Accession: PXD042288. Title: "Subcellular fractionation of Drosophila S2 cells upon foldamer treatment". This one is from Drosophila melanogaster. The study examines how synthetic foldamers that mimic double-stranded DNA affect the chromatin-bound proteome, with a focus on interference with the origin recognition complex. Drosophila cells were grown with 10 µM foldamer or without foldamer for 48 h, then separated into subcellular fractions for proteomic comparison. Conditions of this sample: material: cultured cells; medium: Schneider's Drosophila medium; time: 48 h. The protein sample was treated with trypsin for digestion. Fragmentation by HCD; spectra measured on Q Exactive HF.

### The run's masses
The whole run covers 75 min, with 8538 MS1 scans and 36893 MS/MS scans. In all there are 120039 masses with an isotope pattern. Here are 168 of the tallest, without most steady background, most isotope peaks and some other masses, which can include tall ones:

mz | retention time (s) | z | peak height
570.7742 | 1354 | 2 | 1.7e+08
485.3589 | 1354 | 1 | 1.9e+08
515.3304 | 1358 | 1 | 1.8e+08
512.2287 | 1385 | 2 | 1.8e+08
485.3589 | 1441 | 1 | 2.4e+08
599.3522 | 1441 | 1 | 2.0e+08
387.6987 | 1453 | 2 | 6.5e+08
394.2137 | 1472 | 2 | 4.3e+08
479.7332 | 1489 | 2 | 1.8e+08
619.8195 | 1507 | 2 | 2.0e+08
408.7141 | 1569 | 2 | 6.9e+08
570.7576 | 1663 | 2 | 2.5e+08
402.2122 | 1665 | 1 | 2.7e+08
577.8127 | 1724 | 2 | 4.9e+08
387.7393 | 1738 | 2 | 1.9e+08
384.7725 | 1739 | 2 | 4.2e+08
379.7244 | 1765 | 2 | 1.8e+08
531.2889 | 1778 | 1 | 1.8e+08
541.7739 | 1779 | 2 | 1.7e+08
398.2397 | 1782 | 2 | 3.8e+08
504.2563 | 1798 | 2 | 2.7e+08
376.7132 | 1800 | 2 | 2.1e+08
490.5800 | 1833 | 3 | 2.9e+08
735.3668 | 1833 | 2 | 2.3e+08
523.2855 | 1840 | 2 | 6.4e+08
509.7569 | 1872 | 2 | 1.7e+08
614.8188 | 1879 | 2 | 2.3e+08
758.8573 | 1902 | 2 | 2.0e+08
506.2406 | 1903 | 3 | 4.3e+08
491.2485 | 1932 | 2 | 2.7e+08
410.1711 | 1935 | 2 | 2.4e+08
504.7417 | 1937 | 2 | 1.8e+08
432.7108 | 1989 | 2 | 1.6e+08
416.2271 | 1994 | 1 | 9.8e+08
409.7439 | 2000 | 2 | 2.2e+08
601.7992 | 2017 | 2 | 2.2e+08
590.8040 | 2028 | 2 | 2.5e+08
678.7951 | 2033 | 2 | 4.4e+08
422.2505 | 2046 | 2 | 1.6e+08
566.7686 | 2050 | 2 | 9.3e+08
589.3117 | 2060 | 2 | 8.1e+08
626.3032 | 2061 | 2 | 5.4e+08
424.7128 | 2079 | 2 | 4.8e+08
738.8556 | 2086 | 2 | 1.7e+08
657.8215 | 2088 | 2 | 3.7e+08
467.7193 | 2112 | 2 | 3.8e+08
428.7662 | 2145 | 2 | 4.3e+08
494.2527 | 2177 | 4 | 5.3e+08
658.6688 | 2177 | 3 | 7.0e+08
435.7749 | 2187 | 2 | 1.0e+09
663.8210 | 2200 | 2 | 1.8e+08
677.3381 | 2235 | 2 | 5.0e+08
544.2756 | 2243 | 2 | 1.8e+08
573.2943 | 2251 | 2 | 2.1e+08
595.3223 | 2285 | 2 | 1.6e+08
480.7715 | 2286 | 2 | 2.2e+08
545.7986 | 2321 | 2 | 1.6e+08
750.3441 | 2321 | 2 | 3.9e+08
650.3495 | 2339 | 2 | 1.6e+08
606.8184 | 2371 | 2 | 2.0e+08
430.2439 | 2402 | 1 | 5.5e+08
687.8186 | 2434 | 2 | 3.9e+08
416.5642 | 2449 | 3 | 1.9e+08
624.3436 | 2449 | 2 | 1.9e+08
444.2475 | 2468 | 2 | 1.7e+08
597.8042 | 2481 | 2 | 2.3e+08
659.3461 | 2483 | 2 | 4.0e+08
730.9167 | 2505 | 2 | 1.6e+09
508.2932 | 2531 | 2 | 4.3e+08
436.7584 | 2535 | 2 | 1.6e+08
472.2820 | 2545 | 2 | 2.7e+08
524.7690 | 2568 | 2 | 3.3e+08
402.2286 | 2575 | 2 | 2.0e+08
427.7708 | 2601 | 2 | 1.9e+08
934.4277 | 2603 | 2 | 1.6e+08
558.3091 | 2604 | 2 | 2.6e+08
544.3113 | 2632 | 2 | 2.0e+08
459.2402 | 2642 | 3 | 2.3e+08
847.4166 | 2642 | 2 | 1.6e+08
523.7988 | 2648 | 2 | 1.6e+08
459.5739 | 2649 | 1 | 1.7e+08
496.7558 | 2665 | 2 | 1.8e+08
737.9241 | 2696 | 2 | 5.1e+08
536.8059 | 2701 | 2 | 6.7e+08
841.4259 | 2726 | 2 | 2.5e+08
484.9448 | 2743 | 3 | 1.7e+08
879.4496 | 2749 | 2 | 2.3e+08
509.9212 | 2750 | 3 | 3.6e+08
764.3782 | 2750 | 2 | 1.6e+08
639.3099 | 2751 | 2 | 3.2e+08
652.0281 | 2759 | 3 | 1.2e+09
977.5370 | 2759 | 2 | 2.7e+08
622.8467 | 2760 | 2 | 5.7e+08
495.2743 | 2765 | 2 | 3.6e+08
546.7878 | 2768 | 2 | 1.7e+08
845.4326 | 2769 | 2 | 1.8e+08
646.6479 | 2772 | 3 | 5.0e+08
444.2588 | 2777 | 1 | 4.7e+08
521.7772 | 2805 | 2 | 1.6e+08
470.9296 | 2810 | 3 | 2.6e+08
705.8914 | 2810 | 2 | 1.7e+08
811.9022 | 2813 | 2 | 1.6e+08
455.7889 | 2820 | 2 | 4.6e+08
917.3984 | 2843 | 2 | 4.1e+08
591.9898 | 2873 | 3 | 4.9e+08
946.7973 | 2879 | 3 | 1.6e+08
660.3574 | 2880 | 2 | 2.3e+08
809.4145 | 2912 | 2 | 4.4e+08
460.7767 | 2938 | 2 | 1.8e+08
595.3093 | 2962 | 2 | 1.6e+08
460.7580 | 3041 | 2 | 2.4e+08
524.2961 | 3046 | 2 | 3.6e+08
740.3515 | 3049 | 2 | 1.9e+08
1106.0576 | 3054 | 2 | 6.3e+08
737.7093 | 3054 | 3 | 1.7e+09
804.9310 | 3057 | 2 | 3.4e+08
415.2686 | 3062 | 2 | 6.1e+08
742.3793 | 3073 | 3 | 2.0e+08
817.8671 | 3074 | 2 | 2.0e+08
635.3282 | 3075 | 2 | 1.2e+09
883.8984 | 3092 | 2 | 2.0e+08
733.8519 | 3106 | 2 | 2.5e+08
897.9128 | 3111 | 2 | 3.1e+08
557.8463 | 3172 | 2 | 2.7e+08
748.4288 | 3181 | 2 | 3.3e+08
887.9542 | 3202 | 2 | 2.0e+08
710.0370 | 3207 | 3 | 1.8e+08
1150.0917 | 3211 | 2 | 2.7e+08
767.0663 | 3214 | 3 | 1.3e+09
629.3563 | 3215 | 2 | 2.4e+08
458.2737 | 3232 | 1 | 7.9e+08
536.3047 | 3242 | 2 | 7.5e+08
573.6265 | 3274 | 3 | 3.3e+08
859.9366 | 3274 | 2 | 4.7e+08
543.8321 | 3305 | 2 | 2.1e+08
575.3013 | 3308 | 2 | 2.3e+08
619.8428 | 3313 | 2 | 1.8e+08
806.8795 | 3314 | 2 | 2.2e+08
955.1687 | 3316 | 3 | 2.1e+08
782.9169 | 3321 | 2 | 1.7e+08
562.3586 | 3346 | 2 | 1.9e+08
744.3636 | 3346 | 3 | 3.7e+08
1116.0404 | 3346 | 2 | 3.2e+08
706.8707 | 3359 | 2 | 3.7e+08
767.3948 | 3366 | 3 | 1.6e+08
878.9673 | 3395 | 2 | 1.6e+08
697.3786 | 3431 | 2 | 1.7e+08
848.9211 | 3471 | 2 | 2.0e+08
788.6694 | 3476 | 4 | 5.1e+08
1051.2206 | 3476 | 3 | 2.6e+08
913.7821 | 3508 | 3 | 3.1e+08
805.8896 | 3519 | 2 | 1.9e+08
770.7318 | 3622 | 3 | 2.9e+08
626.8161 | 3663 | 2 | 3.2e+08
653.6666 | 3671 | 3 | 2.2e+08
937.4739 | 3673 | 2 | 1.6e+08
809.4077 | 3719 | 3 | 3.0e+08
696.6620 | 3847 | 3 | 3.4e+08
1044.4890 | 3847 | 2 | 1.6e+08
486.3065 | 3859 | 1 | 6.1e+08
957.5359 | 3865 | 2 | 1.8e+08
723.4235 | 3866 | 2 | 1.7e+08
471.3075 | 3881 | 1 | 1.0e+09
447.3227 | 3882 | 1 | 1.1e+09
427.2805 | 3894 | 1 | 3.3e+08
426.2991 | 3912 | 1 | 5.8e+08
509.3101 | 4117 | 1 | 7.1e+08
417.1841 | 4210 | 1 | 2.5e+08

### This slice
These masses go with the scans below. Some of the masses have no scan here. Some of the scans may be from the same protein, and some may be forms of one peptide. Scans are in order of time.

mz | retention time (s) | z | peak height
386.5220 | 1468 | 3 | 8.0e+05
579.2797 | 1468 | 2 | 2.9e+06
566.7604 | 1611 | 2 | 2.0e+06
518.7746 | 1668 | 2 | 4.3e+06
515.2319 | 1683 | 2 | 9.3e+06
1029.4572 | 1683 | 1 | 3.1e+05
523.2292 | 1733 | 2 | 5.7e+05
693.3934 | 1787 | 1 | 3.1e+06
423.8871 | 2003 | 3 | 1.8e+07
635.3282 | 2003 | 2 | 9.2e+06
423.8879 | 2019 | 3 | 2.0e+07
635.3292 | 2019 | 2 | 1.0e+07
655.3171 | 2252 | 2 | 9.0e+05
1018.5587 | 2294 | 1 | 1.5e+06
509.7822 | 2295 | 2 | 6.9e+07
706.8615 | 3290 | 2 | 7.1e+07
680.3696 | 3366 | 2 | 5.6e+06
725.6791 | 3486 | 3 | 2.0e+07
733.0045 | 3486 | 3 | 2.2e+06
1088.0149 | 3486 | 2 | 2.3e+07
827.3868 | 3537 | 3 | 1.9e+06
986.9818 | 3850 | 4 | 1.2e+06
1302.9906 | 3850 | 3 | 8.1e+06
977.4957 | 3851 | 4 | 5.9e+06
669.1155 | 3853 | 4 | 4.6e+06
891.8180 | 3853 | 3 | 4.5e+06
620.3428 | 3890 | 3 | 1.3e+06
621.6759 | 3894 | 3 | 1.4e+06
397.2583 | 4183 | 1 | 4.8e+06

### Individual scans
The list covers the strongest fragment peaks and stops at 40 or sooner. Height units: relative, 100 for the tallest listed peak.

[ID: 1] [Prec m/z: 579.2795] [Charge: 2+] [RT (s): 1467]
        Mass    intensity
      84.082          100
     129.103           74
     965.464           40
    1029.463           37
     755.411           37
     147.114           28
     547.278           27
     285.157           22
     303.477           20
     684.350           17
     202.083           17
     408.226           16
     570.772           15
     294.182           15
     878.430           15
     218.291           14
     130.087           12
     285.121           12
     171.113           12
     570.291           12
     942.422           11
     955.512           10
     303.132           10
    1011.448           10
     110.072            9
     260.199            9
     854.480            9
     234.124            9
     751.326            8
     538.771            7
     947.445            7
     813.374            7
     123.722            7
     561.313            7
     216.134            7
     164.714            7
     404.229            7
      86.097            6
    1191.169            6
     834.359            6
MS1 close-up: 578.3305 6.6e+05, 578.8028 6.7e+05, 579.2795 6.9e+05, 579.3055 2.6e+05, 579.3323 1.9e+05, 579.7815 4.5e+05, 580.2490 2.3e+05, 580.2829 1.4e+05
Match: KSEENYM[+15.9949]LK (prob. 0.99)
Source protein: LD30448p (CG10576, Q5U0Z2)
Peak labels: imm K-NH3 84.082, y_1-H2O 129.103, y_8-CH4SO 965.464, y_8 1029.463, y_1 147.114, precursor-CH4SO 2+ 547.278, y_5 684.350, precursor-NH3 2+ 570.772, y_7-CH4SO 878.430, y_1-NH3 130.087, y_4 570.291, y_7 942.422, b_8 1011.448, y_2 260.199, b_6 751.326, b_8-CH4SO 947.445, y_6 813.374, b_2 216.134, imm L/I 86.097, b_7-CH4SO 834.359

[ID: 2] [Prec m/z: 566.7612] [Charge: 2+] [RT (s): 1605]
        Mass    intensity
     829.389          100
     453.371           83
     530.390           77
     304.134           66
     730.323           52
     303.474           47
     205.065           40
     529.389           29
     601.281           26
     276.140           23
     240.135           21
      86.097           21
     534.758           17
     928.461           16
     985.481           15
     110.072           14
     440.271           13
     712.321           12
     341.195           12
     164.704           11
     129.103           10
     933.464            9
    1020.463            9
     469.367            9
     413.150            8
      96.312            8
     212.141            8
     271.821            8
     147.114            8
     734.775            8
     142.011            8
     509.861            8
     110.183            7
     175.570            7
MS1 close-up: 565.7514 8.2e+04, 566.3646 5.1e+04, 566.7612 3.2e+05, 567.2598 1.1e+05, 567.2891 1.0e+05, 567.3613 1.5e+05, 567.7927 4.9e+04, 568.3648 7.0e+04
Match: M[+15.9949]GVVEC[+58.0055]VGHK (prob. 0.90)
Source protein: LD30448p (CG10576, Q5U0Z2)
Peak labels: y_7 829.389, b_3 304.134, y_6 730.323, b_2 205.065, y_5 601.281, a_3 276.140, b_3-CH4SO 240.135, y_8 928.461, y_9 985.481, imm H 110.072, y_3 341.195, y_1-H2O 129.103, y_1 147.114

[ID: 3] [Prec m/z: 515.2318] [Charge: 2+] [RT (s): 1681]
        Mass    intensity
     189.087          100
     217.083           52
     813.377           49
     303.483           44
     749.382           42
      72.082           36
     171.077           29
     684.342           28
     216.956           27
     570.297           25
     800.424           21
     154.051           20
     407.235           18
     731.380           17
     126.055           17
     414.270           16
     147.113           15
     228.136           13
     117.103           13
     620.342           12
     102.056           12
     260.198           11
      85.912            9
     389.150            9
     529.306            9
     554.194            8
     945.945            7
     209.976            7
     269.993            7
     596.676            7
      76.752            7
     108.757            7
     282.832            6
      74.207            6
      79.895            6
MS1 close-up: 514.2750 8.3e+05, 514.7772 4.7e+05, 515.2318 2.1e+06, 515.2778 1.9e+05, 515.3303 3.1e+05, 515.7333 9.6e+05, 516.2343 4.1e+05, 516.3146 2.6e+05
Compared with scan 1, this peptide measures about 128.10 Da lighter. The peaks in common include that scan's y_1, y_2, y_4, y_5 and y_6.
Match: SEENYM[+15.9949]LK (prob. 0.99)
Source protein: LD30448p (CG10576, Q5U0Z2)
Peak labels: a_2 189.087, b_2 217.083, y_6 813.377, y_6-CH4SO 749.382, y_5 684.342, y_4 570.297, y_3 407.235, y_1 147.113, y_5-CH4SO 620.342, imm E 102.056, y_2 260.198, internal ENYM[+15.9949] 554.194

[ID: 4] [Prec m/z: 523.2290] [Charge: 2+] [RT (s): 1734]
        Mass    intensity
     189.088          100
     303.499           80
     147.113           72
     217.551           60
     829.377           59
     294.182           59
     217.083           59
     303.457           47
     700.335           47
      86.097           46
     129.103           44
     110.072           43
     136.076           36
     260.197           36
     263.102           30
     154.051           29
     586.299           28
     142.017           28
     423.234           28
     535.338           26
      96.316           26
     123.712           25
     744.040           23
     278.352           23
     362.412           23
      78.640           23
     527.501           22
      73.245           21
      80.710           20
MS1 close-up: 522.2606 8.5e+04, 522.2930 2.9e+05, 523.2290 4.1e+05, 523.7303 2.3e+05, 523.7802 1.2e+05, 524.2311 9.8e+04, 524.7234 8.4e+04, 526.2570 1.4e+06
Against scan 3, the neutral mass is about 15.99 Da heavier. Shared peaks include scan 3's b_2, y_1 and y_2. Shifted by that mass: that scan's y_3 to 423.234, y_4 to 586.299, y_5 to 700.335, y_6 to 829.377.
Match: SEENYM[+31.9898]LK (prob. 0.90)
Source protein: LD30448p (CG10576, Q5U0Z2)
Peak labels: a_2 189.088, y_1 147.113, y_6 829.377, b_2 217.083, y_5 700.335, imm L/I 86.097, y_1-H2O 129.103, imm Y 136.076, y_2 260.197, y_4 586.299, y_3 423.234

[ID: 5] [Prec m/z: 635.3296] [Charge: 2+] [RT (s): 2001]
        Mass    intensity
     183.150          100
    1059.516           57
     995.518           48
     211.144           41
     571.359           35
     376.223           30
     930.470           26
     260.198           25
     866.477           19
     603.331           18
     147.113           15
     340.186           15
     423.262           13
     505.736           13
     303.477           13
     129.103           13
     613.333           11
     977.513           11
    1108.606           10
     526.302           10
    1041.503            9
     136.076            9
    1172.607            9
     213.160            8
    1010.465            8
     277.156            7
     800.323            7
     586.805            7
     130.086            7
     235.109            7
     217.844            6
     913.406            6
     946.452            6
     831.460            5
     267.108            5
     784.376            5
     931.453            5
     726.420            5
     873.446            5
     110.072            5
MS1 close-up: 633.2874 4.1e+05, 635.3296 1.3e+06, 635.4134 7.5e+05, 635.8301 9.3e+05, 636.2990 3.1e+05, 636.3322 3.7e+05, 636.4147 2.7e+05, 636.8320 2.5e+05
Match: PIEGM[+15.9949]LSHELK (prob. 0.99)
Source protein: LD30448p (CG10576, Q5U0Z2)
Peak labels: a_2 183.150, y_9 1059.516, y_9-CH4SO 995.518, b_2 211.144, y_8 930.470, y_2 260.198, y_8-CH4SO 866.477, precursor-CH4SO 2+ 603.331, y_1 147.113, b_3 340.186, b_9 2+ 505.736, y_1-H2O 129.103, y_5 613.333, y_10-CH4SO 1108.606, y_4 526.302, y_9-H2O 1041.503, y_10 1172.607, b_9 1010.465, y_10 2+ 586.805, y_1-NH3 130.086, internal HE 267.108, y_6 726.420, y_7 873.446, imm H 110.072

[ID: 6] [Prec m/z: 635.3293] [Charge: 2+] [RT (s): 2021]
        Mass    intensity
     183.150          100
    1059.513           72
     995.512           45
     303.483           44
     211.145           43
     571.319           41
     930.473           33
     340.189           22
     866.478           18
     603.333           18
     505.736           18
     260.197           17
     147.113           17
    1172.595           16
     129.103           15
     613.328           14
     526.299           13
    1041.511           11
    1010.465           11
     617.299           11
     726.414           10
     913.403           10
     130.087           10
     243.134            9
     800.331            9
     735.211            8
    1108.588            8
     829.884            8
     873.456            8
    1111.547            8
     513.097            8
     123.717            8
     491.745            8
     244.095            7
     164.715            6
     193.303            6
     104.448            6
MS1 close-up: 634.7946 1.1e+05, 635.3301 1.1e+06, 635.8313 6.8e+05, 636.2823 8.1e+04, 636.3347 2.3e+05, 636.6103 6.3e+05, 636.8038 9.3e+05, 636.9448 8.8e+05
The same precursor as scan 5 and at about the same time. Shared peaks include scan 5's y_2, y_4, y_5, y_6, y_7, y_8, y_9 and y_10.
Match: PIEGM[+15.9949]LSHELK (prob. 0.99)
Source protein: LD30448p (CG10576, Q5U0Z2)
Peak labels: a_2 183.150, y_9 1059.513, y_9-CH4SO 995.512, b_2 211.145, y_8 930.473, b_3 340.189, y_8-CH4SO 866.478, precursor-CH4SO 2+ 603.333, b_9 2+ 505.736, y_2 260.197, y_1 147.113, y_10 1172.595, y_1-H2O 129.103, y_5 613.328, y_4 526.299, y_9-H2O 1041.511, b_9 1010.465, y_6 726.414, y_1-NH3 130.087, internal IE 243.134, y_7 873.456

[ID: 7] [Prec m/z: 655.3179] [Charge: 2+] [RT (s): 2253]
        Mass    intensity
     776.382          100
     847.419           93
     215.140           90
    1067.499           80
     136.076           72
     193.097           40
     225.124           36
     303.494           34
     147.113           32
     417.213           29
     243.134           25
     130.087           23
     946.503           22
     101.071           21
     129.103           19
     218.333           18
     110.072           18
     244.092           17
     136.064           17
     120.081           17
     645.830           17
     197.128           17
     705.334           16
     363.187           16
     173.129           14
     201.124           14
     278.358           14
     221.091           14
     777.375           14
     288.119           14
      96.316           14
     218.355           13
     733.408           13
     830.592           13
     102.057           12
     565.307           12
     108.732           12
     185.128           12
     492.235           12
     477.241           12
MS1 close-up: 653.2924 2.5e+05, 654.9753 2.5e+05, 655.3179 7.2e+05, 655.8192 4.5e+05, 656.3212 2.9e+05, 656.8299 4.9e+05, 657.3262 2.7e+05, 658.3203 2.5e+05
Match: ELGYAGNLESEK (prob. 0.99)
Source protein: carboxylesterase (gas, Q8IGQ2)
Peak labels: y_7 776.382, y_8 847.419, a_2 215.140, y_10 1067.499, imm Y 136.076, internal GY-CO 193.097, b_2-H2O 225.124, y_1 147.113, b_2 243.134, y_1-NH3 130.087, y_1-H2O 129.103, b_7 705.334, y_3 363.187, internal GY 221.091, a_1 102.057, y_4 492.235

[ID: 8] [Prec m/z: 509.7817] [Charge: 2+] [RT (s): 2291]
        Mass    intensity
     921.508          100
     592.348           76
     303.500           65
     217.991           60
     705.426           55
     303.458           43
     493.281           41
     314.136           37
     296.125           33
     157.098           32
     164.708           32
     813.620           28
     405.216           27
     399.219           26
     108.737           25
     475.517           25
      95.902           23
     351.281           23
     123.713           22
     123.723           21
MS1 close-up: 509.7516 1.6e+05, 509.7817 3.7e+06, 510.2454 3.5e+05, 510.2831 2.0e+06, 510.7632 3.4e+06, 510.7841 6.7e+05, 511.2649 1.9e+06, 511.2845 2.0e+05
Match: PSEIVAQFK (prob. 0.99)
Source protein: LD30448p (CG10576, Q5U0Z2)
Peak labels: y_8 921.508, y_5 592.348, y_6 705.426, y_4 493.281, b_3 314.136, b_3-H2O 296.125, a_2 157.098, y_3-NH3 405.216

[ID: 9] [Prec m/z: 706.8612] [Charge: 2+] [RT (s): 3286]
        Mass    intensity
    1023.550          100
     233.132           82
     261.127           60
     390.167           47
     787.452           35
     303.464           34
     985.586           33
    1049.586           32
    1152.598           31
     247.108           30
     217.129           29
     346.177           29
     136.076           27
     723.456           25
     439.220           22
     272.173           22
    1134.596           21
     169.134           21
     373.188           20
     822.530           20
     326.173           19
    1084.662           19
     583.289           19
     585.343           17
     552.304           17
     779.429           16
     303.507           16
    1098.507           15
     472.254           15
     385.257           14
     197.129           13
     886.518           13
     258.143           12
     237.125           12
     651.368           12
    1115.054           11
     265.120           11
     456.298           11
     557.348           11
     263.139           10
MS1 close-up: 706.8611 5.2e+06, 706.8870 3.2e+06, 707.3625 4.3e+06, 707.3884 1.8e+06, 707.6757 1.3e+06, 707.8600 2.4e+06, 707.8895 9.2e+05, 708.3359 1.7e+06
Match: M[+15.9949]IEPFQVLYEK (prob. 0.99)
Source protein: LD30448p (CG10576, Q5U0Z2)
Peak labels: y_8 1023.550, a_2 233.132, b_2 261.127, b_3 390.167, y_9 1152.598, imm Y 136.076, y_3 439.220, y_9-H2O 1134.596, internal PFQ 373.188, b_3-CH4SO 326.173, internal PFQVL 585.343, y_4 552.304, y_6 779.429, internal PFQV 472.254, b_2-CH4SO 197.129, y_2-H2O 258.143, y_5 651.368

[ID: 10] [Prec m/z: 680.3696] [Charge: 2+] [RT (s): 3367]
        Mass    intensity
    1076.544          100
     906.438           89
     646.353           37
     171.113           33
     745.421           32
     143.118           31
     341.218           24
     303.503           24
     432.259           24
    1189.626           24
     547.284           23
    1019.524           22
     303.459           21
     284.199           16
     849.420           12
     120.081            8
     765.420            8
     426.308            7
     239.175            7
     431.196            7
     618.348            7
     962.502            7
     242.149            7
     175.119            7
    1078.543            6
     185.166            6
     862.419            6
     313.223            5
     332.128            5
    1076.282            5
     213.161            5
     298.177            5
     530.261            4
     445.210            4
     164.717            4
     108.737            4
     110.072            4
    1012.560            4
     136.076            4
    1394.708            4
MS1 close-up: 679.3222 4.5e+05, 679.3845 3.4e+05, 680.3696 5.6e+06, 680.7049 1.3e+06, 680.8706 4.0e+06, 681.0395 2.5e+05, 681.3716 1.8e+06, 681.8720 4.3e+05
Match: AVIGLC[+58.0055]VVDASVR (prob. 0.90)
Source protein: LD30448p (CG10576, Q5U0Z2)
Peak labels: y_10 1076.544, y_8 906.438, y_6 646.353, b_2 171.113, y_7 745.421, a_2 143.118, b_4 341.218, y_4 432.259, y_11 1189.626, y_5 547.284, y_9 1019.524, b_3 284.199, internal GLC[+58.0055]V 431.196, y_1 175.119, internal VI-CO 185.166, a_4 313.223, internal GLC[+58.0055] 332.128, internal VI 213.161, y_5-NH3 530.261, y_8-NH3 2+ 445.210

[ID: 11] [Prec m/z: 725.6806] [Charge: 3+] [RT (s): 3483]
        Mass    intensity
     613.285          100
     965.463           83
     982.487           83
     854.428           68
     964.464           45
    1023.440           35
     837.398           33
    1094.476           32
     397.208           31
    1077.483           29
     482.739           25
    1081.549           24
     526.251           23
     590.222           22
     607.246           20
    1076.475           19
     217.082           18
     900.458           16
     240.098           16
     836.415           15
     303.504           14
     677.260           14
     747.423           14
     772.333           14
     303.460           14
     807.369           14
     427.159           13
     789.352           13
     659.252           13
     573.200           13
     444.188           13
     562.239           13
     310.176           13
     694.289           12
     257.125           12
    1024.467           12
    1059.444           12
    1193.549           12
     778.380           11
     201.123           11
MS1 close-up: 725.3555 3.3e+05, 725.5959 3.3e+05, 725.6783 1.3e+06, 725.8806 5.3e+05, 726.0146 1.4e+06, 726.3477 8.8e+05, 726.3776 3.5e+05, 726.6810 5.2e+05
Match: SGANNYSLTDAVQQISESYK (prob. 0.99)
Source protein: LD30448p (CG10576, Q5U0Z2)
Peak labels: y_5 613.285, y_8-NH3 965.463, y_8 982.487, y_7 854.428, y_8-H2O 964.464, b_10 1023.440, y_7-NH3 837.398, b_11 1094.476, y_3 397.208, y_8-H2O 2+ 482.739, y_9 1081.549, y_4 526.251, b_6-NH3 590.222, b_6 607.246, b_11-H2O 1076.475, internal TD 217.082, y_7-H2O 836.415, b_7-NH3 677.260, b_8 807.369, b_5-NH3 427.159, b_8-H2O 789.352, b_5 444.188, y_2 310.176, b_7 694.289, internal QQ 257.125, b_12 1193.549, internal SL 201.123

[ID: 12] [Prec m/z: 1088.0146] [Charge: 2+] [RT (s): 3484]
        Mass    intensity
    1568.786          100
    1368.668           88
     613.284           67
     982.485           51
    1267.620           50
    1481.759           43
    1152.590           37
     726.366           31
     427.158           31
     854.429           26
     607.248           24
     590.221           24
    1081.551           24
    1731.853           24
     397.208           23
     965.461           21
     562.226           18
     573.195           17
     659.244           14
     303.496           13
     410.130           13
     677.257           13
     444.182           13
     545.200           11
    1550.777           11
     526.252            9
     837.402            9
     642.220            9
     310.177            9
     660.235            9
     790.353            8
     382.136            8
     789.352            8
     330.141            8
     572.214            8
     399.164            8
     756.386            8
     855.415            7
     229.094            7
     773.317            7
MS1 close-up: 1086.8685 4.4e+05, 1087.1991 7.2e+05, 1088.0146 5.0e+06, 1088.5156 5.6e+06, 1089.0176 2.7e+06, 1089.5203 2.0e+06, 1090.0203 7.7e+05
The same neutral mass as scan 11, at another charge and at about the same time. The peaks in common include scan 11's b_6, y_2, y_3, y_4, y_5, y_7, y_8 and y_9.
Match: SGANNYSLTDAVQQISESYK (prob. 0.99)
Source protein: LD30448p (CG10576, Q5U0Z2)
Peak labels: y_14 1568.786, y_12 1368.668, y_5 613.284, y_8 982.485, y_11 1267.620, y_13 1481.759, y_10 1152.590, y_6 726.366, b_5-NH3 427.158, y_7 854.429, b_6 607.248, b_6-NH3 590.221, y_9 1081.551, y_15 1731.853, y_3 397.208, y_8-NH3 965.461, b_7-NH3 677.257, b_5 444.182, y_14-H2O 1550.777, y_4 526.252, y_7-NH3 837.402, y_2 310.177, b_8-H2O 789.352, b_4 330.141, internal NN 229.094

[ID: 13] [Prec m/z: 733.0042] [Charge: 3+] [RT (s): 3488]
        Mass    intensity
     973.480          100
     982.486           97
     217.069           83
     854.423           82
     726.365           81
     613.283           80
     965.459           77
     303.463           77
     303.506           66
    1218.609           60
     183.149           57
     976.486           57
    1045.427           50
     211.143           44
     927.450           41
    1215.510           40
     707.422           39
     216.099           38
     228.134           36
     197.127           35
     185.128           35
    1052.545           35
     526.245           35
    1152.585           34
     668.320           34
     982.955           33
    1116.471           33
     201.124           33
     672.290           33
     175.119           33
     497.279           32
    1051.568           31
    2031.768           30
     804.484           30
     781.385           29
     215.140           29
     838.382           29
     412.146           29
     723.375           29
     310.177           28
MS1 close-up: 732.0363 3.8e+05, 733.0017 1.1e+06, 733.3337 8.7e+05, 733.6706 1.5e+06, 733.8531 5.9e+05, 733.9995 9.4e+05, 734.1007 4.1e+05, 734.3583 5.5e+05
Match: SGANNYSLTDAVQQISESYK, carrying a sodium ion in place of a proton (+21.982 Da) at an undetermined site (prob. 0.40)
Source protein: LD30448p (CG10576, Q5U0Z2), if the peptide is right
Peak labels: y_8 982.486, y_7 854.423, y_6 726.365, y_5 613.283, y_8-NH3 965.459, b_10 1045.427, b_12 1215.510, b_3 216.099, y_4 526.245, y_10 1152.585, y_17-NH3 2+ 982.955, b_11 1116.471, y_2 310.177

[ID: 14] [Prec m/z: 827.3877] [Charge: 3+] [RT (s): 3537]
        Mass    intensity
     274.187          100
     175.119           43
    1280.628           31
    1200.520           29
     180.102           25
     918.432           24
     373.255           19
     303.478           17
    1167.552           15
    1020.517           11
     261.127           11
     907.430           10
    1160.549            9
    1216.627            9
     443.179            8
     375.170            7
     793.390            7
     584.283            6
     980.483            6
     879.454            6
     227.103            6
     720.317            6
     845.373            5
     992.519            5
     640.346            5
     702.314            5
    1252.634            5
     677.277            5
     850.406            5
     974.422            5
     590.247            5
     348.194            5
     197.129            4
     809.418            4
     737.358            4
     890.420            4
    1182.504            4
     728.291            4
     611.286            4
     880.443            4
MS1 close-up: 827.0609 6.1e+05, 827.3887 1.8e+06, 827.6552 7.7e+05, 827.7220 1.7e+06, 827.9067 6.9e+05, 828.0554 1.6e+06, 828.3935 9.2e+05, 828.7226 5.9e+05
Match: unidentified

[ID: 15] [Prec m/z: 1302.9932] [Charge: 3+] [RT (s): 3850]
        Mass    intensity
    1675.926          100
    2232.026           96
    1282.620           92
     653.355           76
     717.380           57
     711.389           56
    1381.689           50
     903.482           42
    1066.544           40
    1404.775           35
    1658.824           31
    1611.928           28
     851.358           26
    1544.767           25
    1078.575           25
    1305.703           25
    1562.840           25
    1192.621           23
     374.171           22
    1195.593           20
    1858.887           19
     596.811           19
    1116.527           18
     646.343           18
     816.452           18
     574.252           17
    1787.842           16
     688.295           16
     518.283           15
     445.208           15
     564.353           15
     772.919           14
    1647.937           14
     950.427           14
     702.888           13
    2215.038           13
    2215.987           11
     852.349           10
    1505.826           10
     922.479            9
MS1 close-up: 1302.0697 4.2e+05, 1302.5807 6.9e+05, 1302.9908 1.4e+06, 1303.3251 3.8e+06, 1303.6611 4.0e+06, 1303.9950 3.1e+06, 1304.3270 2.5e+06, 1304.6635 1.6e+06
Match: HTVLLM[+15.9949]PNGVNLVTGIPFEAENYVSEYSVAQEELK (prob. 0.99)
Source protein: LD30448p (CG10576, Q5U0Z2)
Peak labels: b_16 1675.926, y_19 2232.026, y_11 1282.620, b_12 2+ 653.355, y_6 717.380, b_6 711.389, y_12 1381.689, y_8 903.482, y_9 1066.544, b_13 1404.775, b_16-CH4SO 1611.928, y_13 1544.767, b_10 1078.575, b_12 1305.703, b_15 1562.840, b_11 1192.621, internal PFE 374.171, y_10 1195.593, y_16 1858.887, b_11 2+ 596.811, y_19 2+ 1116.527, y_5 646.343, y_7 816.452, internal PFEAE 574.252, y_15 1787.842, internal PFEAEN 688.295, y_4 518.283, internal PFEA 445.208, b_5 564.353, b_15-H2O 2+ 772.919, a_16 1647.937, b_13 2+ 702.888, b_14 1505.826, b_8 922.479

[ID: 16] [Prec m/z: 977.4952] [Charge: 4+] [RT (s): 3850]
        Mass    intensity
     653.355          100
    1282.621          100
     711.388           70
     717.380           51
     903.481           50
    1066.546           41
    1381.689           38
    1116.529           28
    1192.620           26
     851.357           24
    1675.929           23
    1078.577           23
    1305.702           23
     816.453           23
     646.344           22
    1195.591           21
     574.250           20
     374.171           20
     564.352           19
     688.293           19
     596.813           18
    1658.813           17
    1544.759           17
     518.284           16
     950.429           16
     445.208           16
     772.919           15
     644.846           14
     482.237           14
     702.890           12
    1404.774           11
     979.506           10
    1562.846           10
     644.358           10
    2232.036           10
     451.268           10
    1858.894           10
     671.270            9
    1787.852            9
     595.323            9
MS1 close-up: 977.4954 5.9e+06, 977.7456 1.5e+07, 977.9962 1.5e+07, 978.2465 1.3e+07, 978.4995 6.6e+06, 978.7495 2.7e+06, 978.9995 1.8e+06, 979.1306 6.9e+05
Same neutral mass as scan 15, in a different charge state and at about the same time. The peaks in common include that scan's y_10, y_11, y_12, y_13, y_15, y_16, y_19 and y_19 2+.
Match: HTVLLM[+15.9949]PNGVNLVTGIPFEAENYVSEYSVAQEELK (prob. 0.99)
Source protein: LD30448p (CG10576, Q5U0Z2)
Peak labels: b_12 2+ 653.355, y_11 1282.621, b_6 711.388, y_6 717.380, y_8 903.481, y_9 1066.546, y_12 1381.689, y_19 2+ 1116.529, b_11 1192.620, b_16 1675.929, b_10 1078.577, b_12 1305.702, y_7 816.453, y_5 646.344, y_10 1195.591, internal PFEAE 574.250, internal PFE 374.171, b_5 564.352, internal PFEAEN 688.293, b_11 2+ 596.813, y_13 1544.759, y_4 518.284, internal PFEA 445.208, b_15-H2O 2+ 772.919, b_12-NH3 2+ 644.846, internal PNGVN 482.237, b_13 2+ 702.890, b_13 1404.774, b_9 979.506, b_15 1562.846, y_19 2232.036, b_4 451.268, y_16 1858.894, y_15 1787.852, internal PNGVNL 595.323

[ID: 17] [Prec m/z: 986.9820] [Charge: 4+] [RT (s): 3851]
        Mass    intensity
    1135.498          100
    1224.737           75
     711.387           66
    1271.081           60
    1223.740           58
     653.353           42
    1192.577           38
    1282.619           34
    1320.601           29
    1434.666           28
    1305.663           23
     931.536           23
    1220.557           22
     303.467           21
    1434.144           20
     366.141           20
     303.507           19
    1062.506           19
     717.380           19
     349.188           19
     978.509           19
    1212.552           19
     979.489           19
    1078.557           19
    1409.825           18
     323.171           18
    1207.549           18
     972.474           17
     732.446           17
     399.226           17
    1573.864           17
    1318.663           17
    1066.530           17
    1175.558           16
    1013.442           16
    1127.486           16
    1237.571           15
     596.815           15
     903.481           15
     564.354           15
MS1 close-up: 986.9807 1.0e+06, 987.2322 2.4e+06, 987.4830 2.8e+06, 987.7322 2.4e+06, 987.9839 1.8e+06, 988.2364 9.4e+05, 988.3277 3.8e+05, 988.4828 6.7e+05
Match: HTVLLM[+15.9949]PNGVNLVTGIPFEAENYVSEYSVAQEELK plus a calcium ion in place of two protons (+37.947 Da), site not determined (prob. 0.40)
Source protein: LD30448p (CG10576, Q5U0Z2), if the peptide is right
Peak labels: y_19 2+ 1135.498, b_6 711.387, y_22 2+ 1271.081, b_12 2+ 653.353, b_22-NH3 2+ 1192.577, y_11 1282.619, y_23 2+ 1320.601, y_21 2+ 1220.557, y_25 2+ 1434.144, y_6 717.380, b_9 979.489, b_10 1078.557, y_9 1066.530, y_17 2+ 1013.442, b_11 2+ 596.815, y_8 903.481, b_5 564.354

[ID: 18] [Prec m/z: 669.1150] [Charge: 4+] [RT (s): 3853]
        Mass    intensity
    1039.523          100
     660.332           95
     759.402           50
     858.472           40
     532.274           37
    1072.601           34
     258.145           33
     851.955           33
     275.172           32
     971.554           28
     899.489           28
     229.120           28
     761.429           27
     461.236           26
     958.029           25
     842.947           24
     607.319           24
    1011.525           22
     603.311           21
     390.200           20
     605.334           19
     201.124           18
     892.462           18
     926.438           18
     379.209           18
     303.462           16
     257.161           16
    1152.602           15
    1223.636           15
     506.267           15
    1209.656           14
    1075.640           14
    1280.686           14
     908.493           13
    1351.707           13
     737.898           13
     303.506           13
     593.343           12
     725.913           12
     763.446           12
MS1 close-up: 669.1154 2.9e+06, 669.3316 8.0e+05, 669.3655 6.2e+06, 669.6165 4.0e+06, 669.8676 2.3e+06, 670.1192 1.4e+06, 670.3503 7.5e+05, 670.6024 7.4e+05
Match: IDLGAHIDGFIAVAAHTIVVGAAADQK (prob. 0.99)
Source protein: LD30448p (CG10576, Q5U0Z2)
Peak labels: b_10 1039.523, y_7 660.332, y_8 759.402, y_9 858.472, y_5 532.274, y_11 1072.601, y_2-NH3 258.145, b_17 2+ 851.955, y_2 275.172, y_10 971.554, b_18-H2O 2+ 899.489, b_2 229.120, y_16 2+ 761.429, y_4 461.236, b_19 2+ 958.029, b_17-H2O 2+ 842.947, b_6 607.319, a_10 1011.525, y_6 603.311, y_3 390.200, y_12 2+ 605.334, a_2 201.124, b_9 892.462, internal LGAH 379.209, y_2-H2O 257.161, b_11 1152.602, b_12 1223.636, y_12 1209.656, y_13 1280.686, b_18 2+ 908.493, y_15 2+ 725.913

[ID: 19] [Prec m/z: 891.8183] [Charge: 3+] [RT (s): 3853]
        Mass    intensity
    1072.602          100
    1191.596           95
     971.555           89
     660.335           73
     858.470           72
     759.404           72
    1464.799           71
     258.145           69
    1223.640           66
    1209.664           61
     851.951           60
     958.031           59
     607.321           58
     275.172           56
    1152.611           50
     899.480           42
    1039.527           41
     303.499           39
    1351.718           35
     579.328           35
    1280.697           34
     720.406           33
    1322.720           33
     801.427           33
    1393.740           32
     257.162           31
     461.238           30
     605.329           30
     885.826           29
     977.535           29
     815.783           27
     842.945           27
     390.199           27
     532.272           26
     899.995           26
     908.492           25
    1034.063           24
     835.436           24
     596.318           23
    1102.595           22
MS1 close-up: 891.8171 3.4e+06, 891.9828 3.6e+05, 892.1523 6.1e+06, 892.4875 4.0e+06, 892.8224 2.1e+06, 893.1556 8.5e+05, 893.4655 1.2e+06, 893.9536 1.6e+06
Same neutral mass as scan 18, in a different charge state and at about the same time. Recurring here: that scan's y_7, y_8, y_9, y_10, y_11, y_12, y_12 2+ and y_13.
Match: IDLGAHIDGFIAVAAHTIVVGAAADQK (prob. 0.99)
Source protein: LD30448p (CG10576, Q5U0Z2)
Peak labels: y_11 1072.602, y_10 971.555, y_7 660.335, y_9 858.470, y_8 759.404, b_15 1464.799, y_2-NH3 258.145, b_12 1223.640, y_12 1209.664, b_17 2+ 851.951, b_19 2+ 958.031, b_6 607.321, y_2 275.172, b_11 1152.611, b_18-H2O 2+ 899.480, b_10 1039.527, y_14 1351.718, a_6 579.328, y_13 1280.697, b_7 720.406, b_13 1322.720, b_16 2+ 801.427, b_14 1393.740, y_2-H2O 257.162, y_4 461.238, y_12 2+ 605.329, precursor-H2O 3+ 885.826, y_20 2+ 977.535, y_25 3+ 815.783, b_17-H2O 2+ 842.945, y_3 390.199, y_5 532.272, b_18 2+ 908.492, y_21 2+ 1034.063, b_8 835.436, y_12-H2O 2+ 596.318, y_22 2+ 1102.595

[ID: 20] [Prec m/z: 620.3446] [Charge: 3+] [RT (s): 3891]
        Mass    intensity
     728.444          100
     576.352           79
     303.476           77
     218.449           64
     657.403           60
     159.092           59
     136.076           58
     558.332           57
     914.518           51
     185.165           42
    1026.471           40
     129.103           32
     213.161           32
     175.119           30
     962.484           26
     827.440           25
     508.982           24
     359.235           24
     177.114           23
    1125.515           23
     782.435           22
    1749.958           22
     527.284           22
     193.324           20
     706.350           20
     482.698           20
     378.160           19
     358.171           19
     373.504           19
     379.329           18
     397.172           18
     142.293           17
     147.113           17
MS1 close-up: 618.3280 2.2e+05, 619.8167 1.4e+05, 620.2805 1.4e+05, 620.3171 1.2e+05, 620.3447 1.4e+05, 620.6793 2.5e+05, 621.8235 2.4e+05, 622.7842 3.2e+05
Match: QADVILAAYWAVQAALR (prob. 0.99)
Source protein: LD30448p (CG10576, Q5U0Z2)
Peak labels: y_7 728.444, y_6 657.403, imm W 159.092, imm Y 136.076, y_5 558.332, y_8 914.518, internal VI-CO 185.165, internal VI 213.161, y_1 175.119, y_3 359.235, b_8 782.435, b_5 527.284, b_4-NH3 397.172

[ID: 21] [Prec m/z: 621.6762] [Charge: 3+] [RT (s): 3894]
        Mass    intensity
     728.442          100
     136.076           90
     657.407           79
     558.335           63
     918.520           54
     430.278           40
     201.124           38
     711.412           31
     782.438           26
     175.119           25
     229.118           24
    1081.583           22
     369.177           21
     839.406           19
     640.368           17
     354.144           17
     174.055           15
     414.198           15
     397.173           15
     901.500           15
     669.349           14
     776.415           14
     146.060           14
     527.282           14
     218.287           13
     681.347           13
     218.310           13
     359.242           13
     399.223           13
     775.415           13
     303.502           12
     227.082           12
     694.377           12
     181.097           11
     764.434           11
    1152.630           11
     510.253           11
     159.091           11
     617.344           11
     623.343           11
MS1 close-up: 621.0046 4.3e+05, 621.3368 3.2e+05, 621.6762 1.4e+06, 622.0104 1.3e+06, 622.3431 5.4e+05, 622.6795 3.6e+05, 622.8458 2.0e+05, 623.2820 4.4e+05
Against scan 20, the neutral mass is about 3.99 Da heavier. Recurring here: scan 20's b_5, b_8, y_1, y_3, y_5, y_6 and y_7. Moved by the same mass: that scan's y_8 to 918.520.
Match: QADVILAAYW[+3.9949]AVQAALR (prob. 0.90)
Source protein: LD30448p (CG10576, Q5U0Z2)
Peak labels: y_7 728.442, imm Y 136.076, y_6 657.407, y_5 558.335, y_8 918.520, y_4 430.278, b_7 711.412, b_8 782.438, y_1 175.119, y_9 1081.583, b_6 640.368, internal YW[+3.9949] 354.144, b_4 414.198, b_4-NH3 397.173, y_8-NH3 901.500, b_5 527.282, y_3 359.242, internal ADVI 399.223, b_7-NH3 694.377, b_8-H2O 764.434, y_10 1152.630, b_5-NH3 510.253, imm W 159.091, b_6-NH3 623.343

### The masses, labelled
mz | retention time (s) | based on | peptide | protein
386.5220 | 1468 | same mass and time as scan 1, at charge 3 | KSEENYM[+15.9949]LK | LD30448p (Q5U0Z2)
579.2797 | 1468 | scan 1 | KSEENYM[+15.9949]LK | LD30448p (Q5U0Z2)
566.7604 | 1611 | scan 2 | M[+15.9949]GVVEC[+58.0055]VGHK | LD30448p (Q5U0Z2)
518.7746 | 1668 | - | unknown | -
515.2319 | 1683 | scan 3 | SEENYM[+15.9949]LK | LD30448p (Q5U0Z2)
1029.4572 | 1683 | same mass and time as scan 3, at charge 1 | SEENYM[+15.9949]LK | LD30448p (Q5U0Z2)
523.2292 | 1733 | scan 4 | SEENYM[+31.9898]LK | LD30448p (Q5U0Z2)
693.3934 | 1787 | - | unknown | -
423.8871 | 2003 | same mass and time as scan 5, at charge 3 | PIEGM[+15.9949]LSHELK | LD30448p (Q5U0Z2)
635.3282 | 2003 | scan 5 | PIEGM[+15.9949]LSHELK | LD30448p (Q5U0Z2)
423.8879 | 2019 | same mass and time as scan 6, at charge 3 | PIEGM[+15.9949]LSHELK | LD30448p (Q5U0Z2)
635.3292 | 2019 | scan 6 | PIEGM[+15.9949]LSHELK | LD30448p (Q5U0Z2)
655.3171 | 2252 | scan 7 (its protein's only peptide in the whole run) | ELGYAGNLESEK | gas (rests on one peptide)
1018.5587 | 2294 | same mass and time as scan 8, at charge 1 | PSEIVAQFK | LD30448p (Q5U0Z2)
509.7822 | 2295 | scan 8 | PSEIVAQFK | LD30448p (Q5U0Z2)
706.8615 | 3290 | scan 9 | M[+15.9949]IEPFQVLYEK | LD30448p (Q5U0Z2)
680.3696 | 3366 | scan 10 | AVIGLC[+58.0055]VVDASVR | LD30448p (Q5U0Z2)
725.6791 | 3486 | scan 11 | SGANNYSLTDAVQQISESYK | LD30448p (Q5U0Z2)
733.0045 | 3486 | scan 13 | SGANNYSLTDAVQQISESYK with a sodium ion in place of a proton (+21.982 Da); the site is not settled (only a guess) | LD30448p (Q5U0Z2), if the peptide is right
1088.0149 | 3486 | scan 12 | SGANNYSLTDAVQQISESYK | LD30448p (Q5U0Z2)
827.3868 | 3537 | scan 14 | unknown | -
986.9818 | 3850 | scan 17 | HTVLLM[+15.9949]PNGVNLVTGIPFEAENYVSEYSVAQEELK with a calcium ion in place of two protons (+37.947 Da) (unlocalised) (only a guess) | LD30448p (Q5U0Z2), if the peptide is right
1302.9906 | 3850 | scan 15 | HTVLLM[+15.9949]PNGVNLVTGIPFEAENYVSEYSVAQEELK | LD30448p (Q5U0Z2)
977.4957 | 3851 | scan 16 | HTVLLM[+15.9949]PNGVNLVTGIPFEAENYVSEYSVAQEELK | LD30448p (Q5U0Z2)
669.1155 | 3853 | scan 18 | IDLGAHIDGFIAVAAHTIVVGAAADQK | LD30448p (Q5U0Z2)
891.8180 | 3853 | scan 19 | IDLGAHIDGFIAVAAHTIVVGAAADQK | LD30448p (Q5U0Z2)
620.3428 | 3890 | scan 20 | QADVILAAYWAVQAALR | LD30448p (Q5U0Z2)
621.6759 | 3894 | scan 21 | QADVILAAYW[+3.9949]AVQAALR | LD30448p (Q5U0Z2)
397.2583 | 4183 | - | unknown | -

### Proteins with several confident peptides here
- Scans 1, 2, 3, 4, 5, 6, 8, 9, 10, 11, 12, 15, 16, 18, 19, 20 and 21: 11 peptides of LD30448p (CG10576, Q5U0Z2). These scans cover residues 34-46, 108-134, 139-155, 159-178, 181-191, 249-257 and 290-354 of its 391 residues. Scans 13 and 17 may belong here too.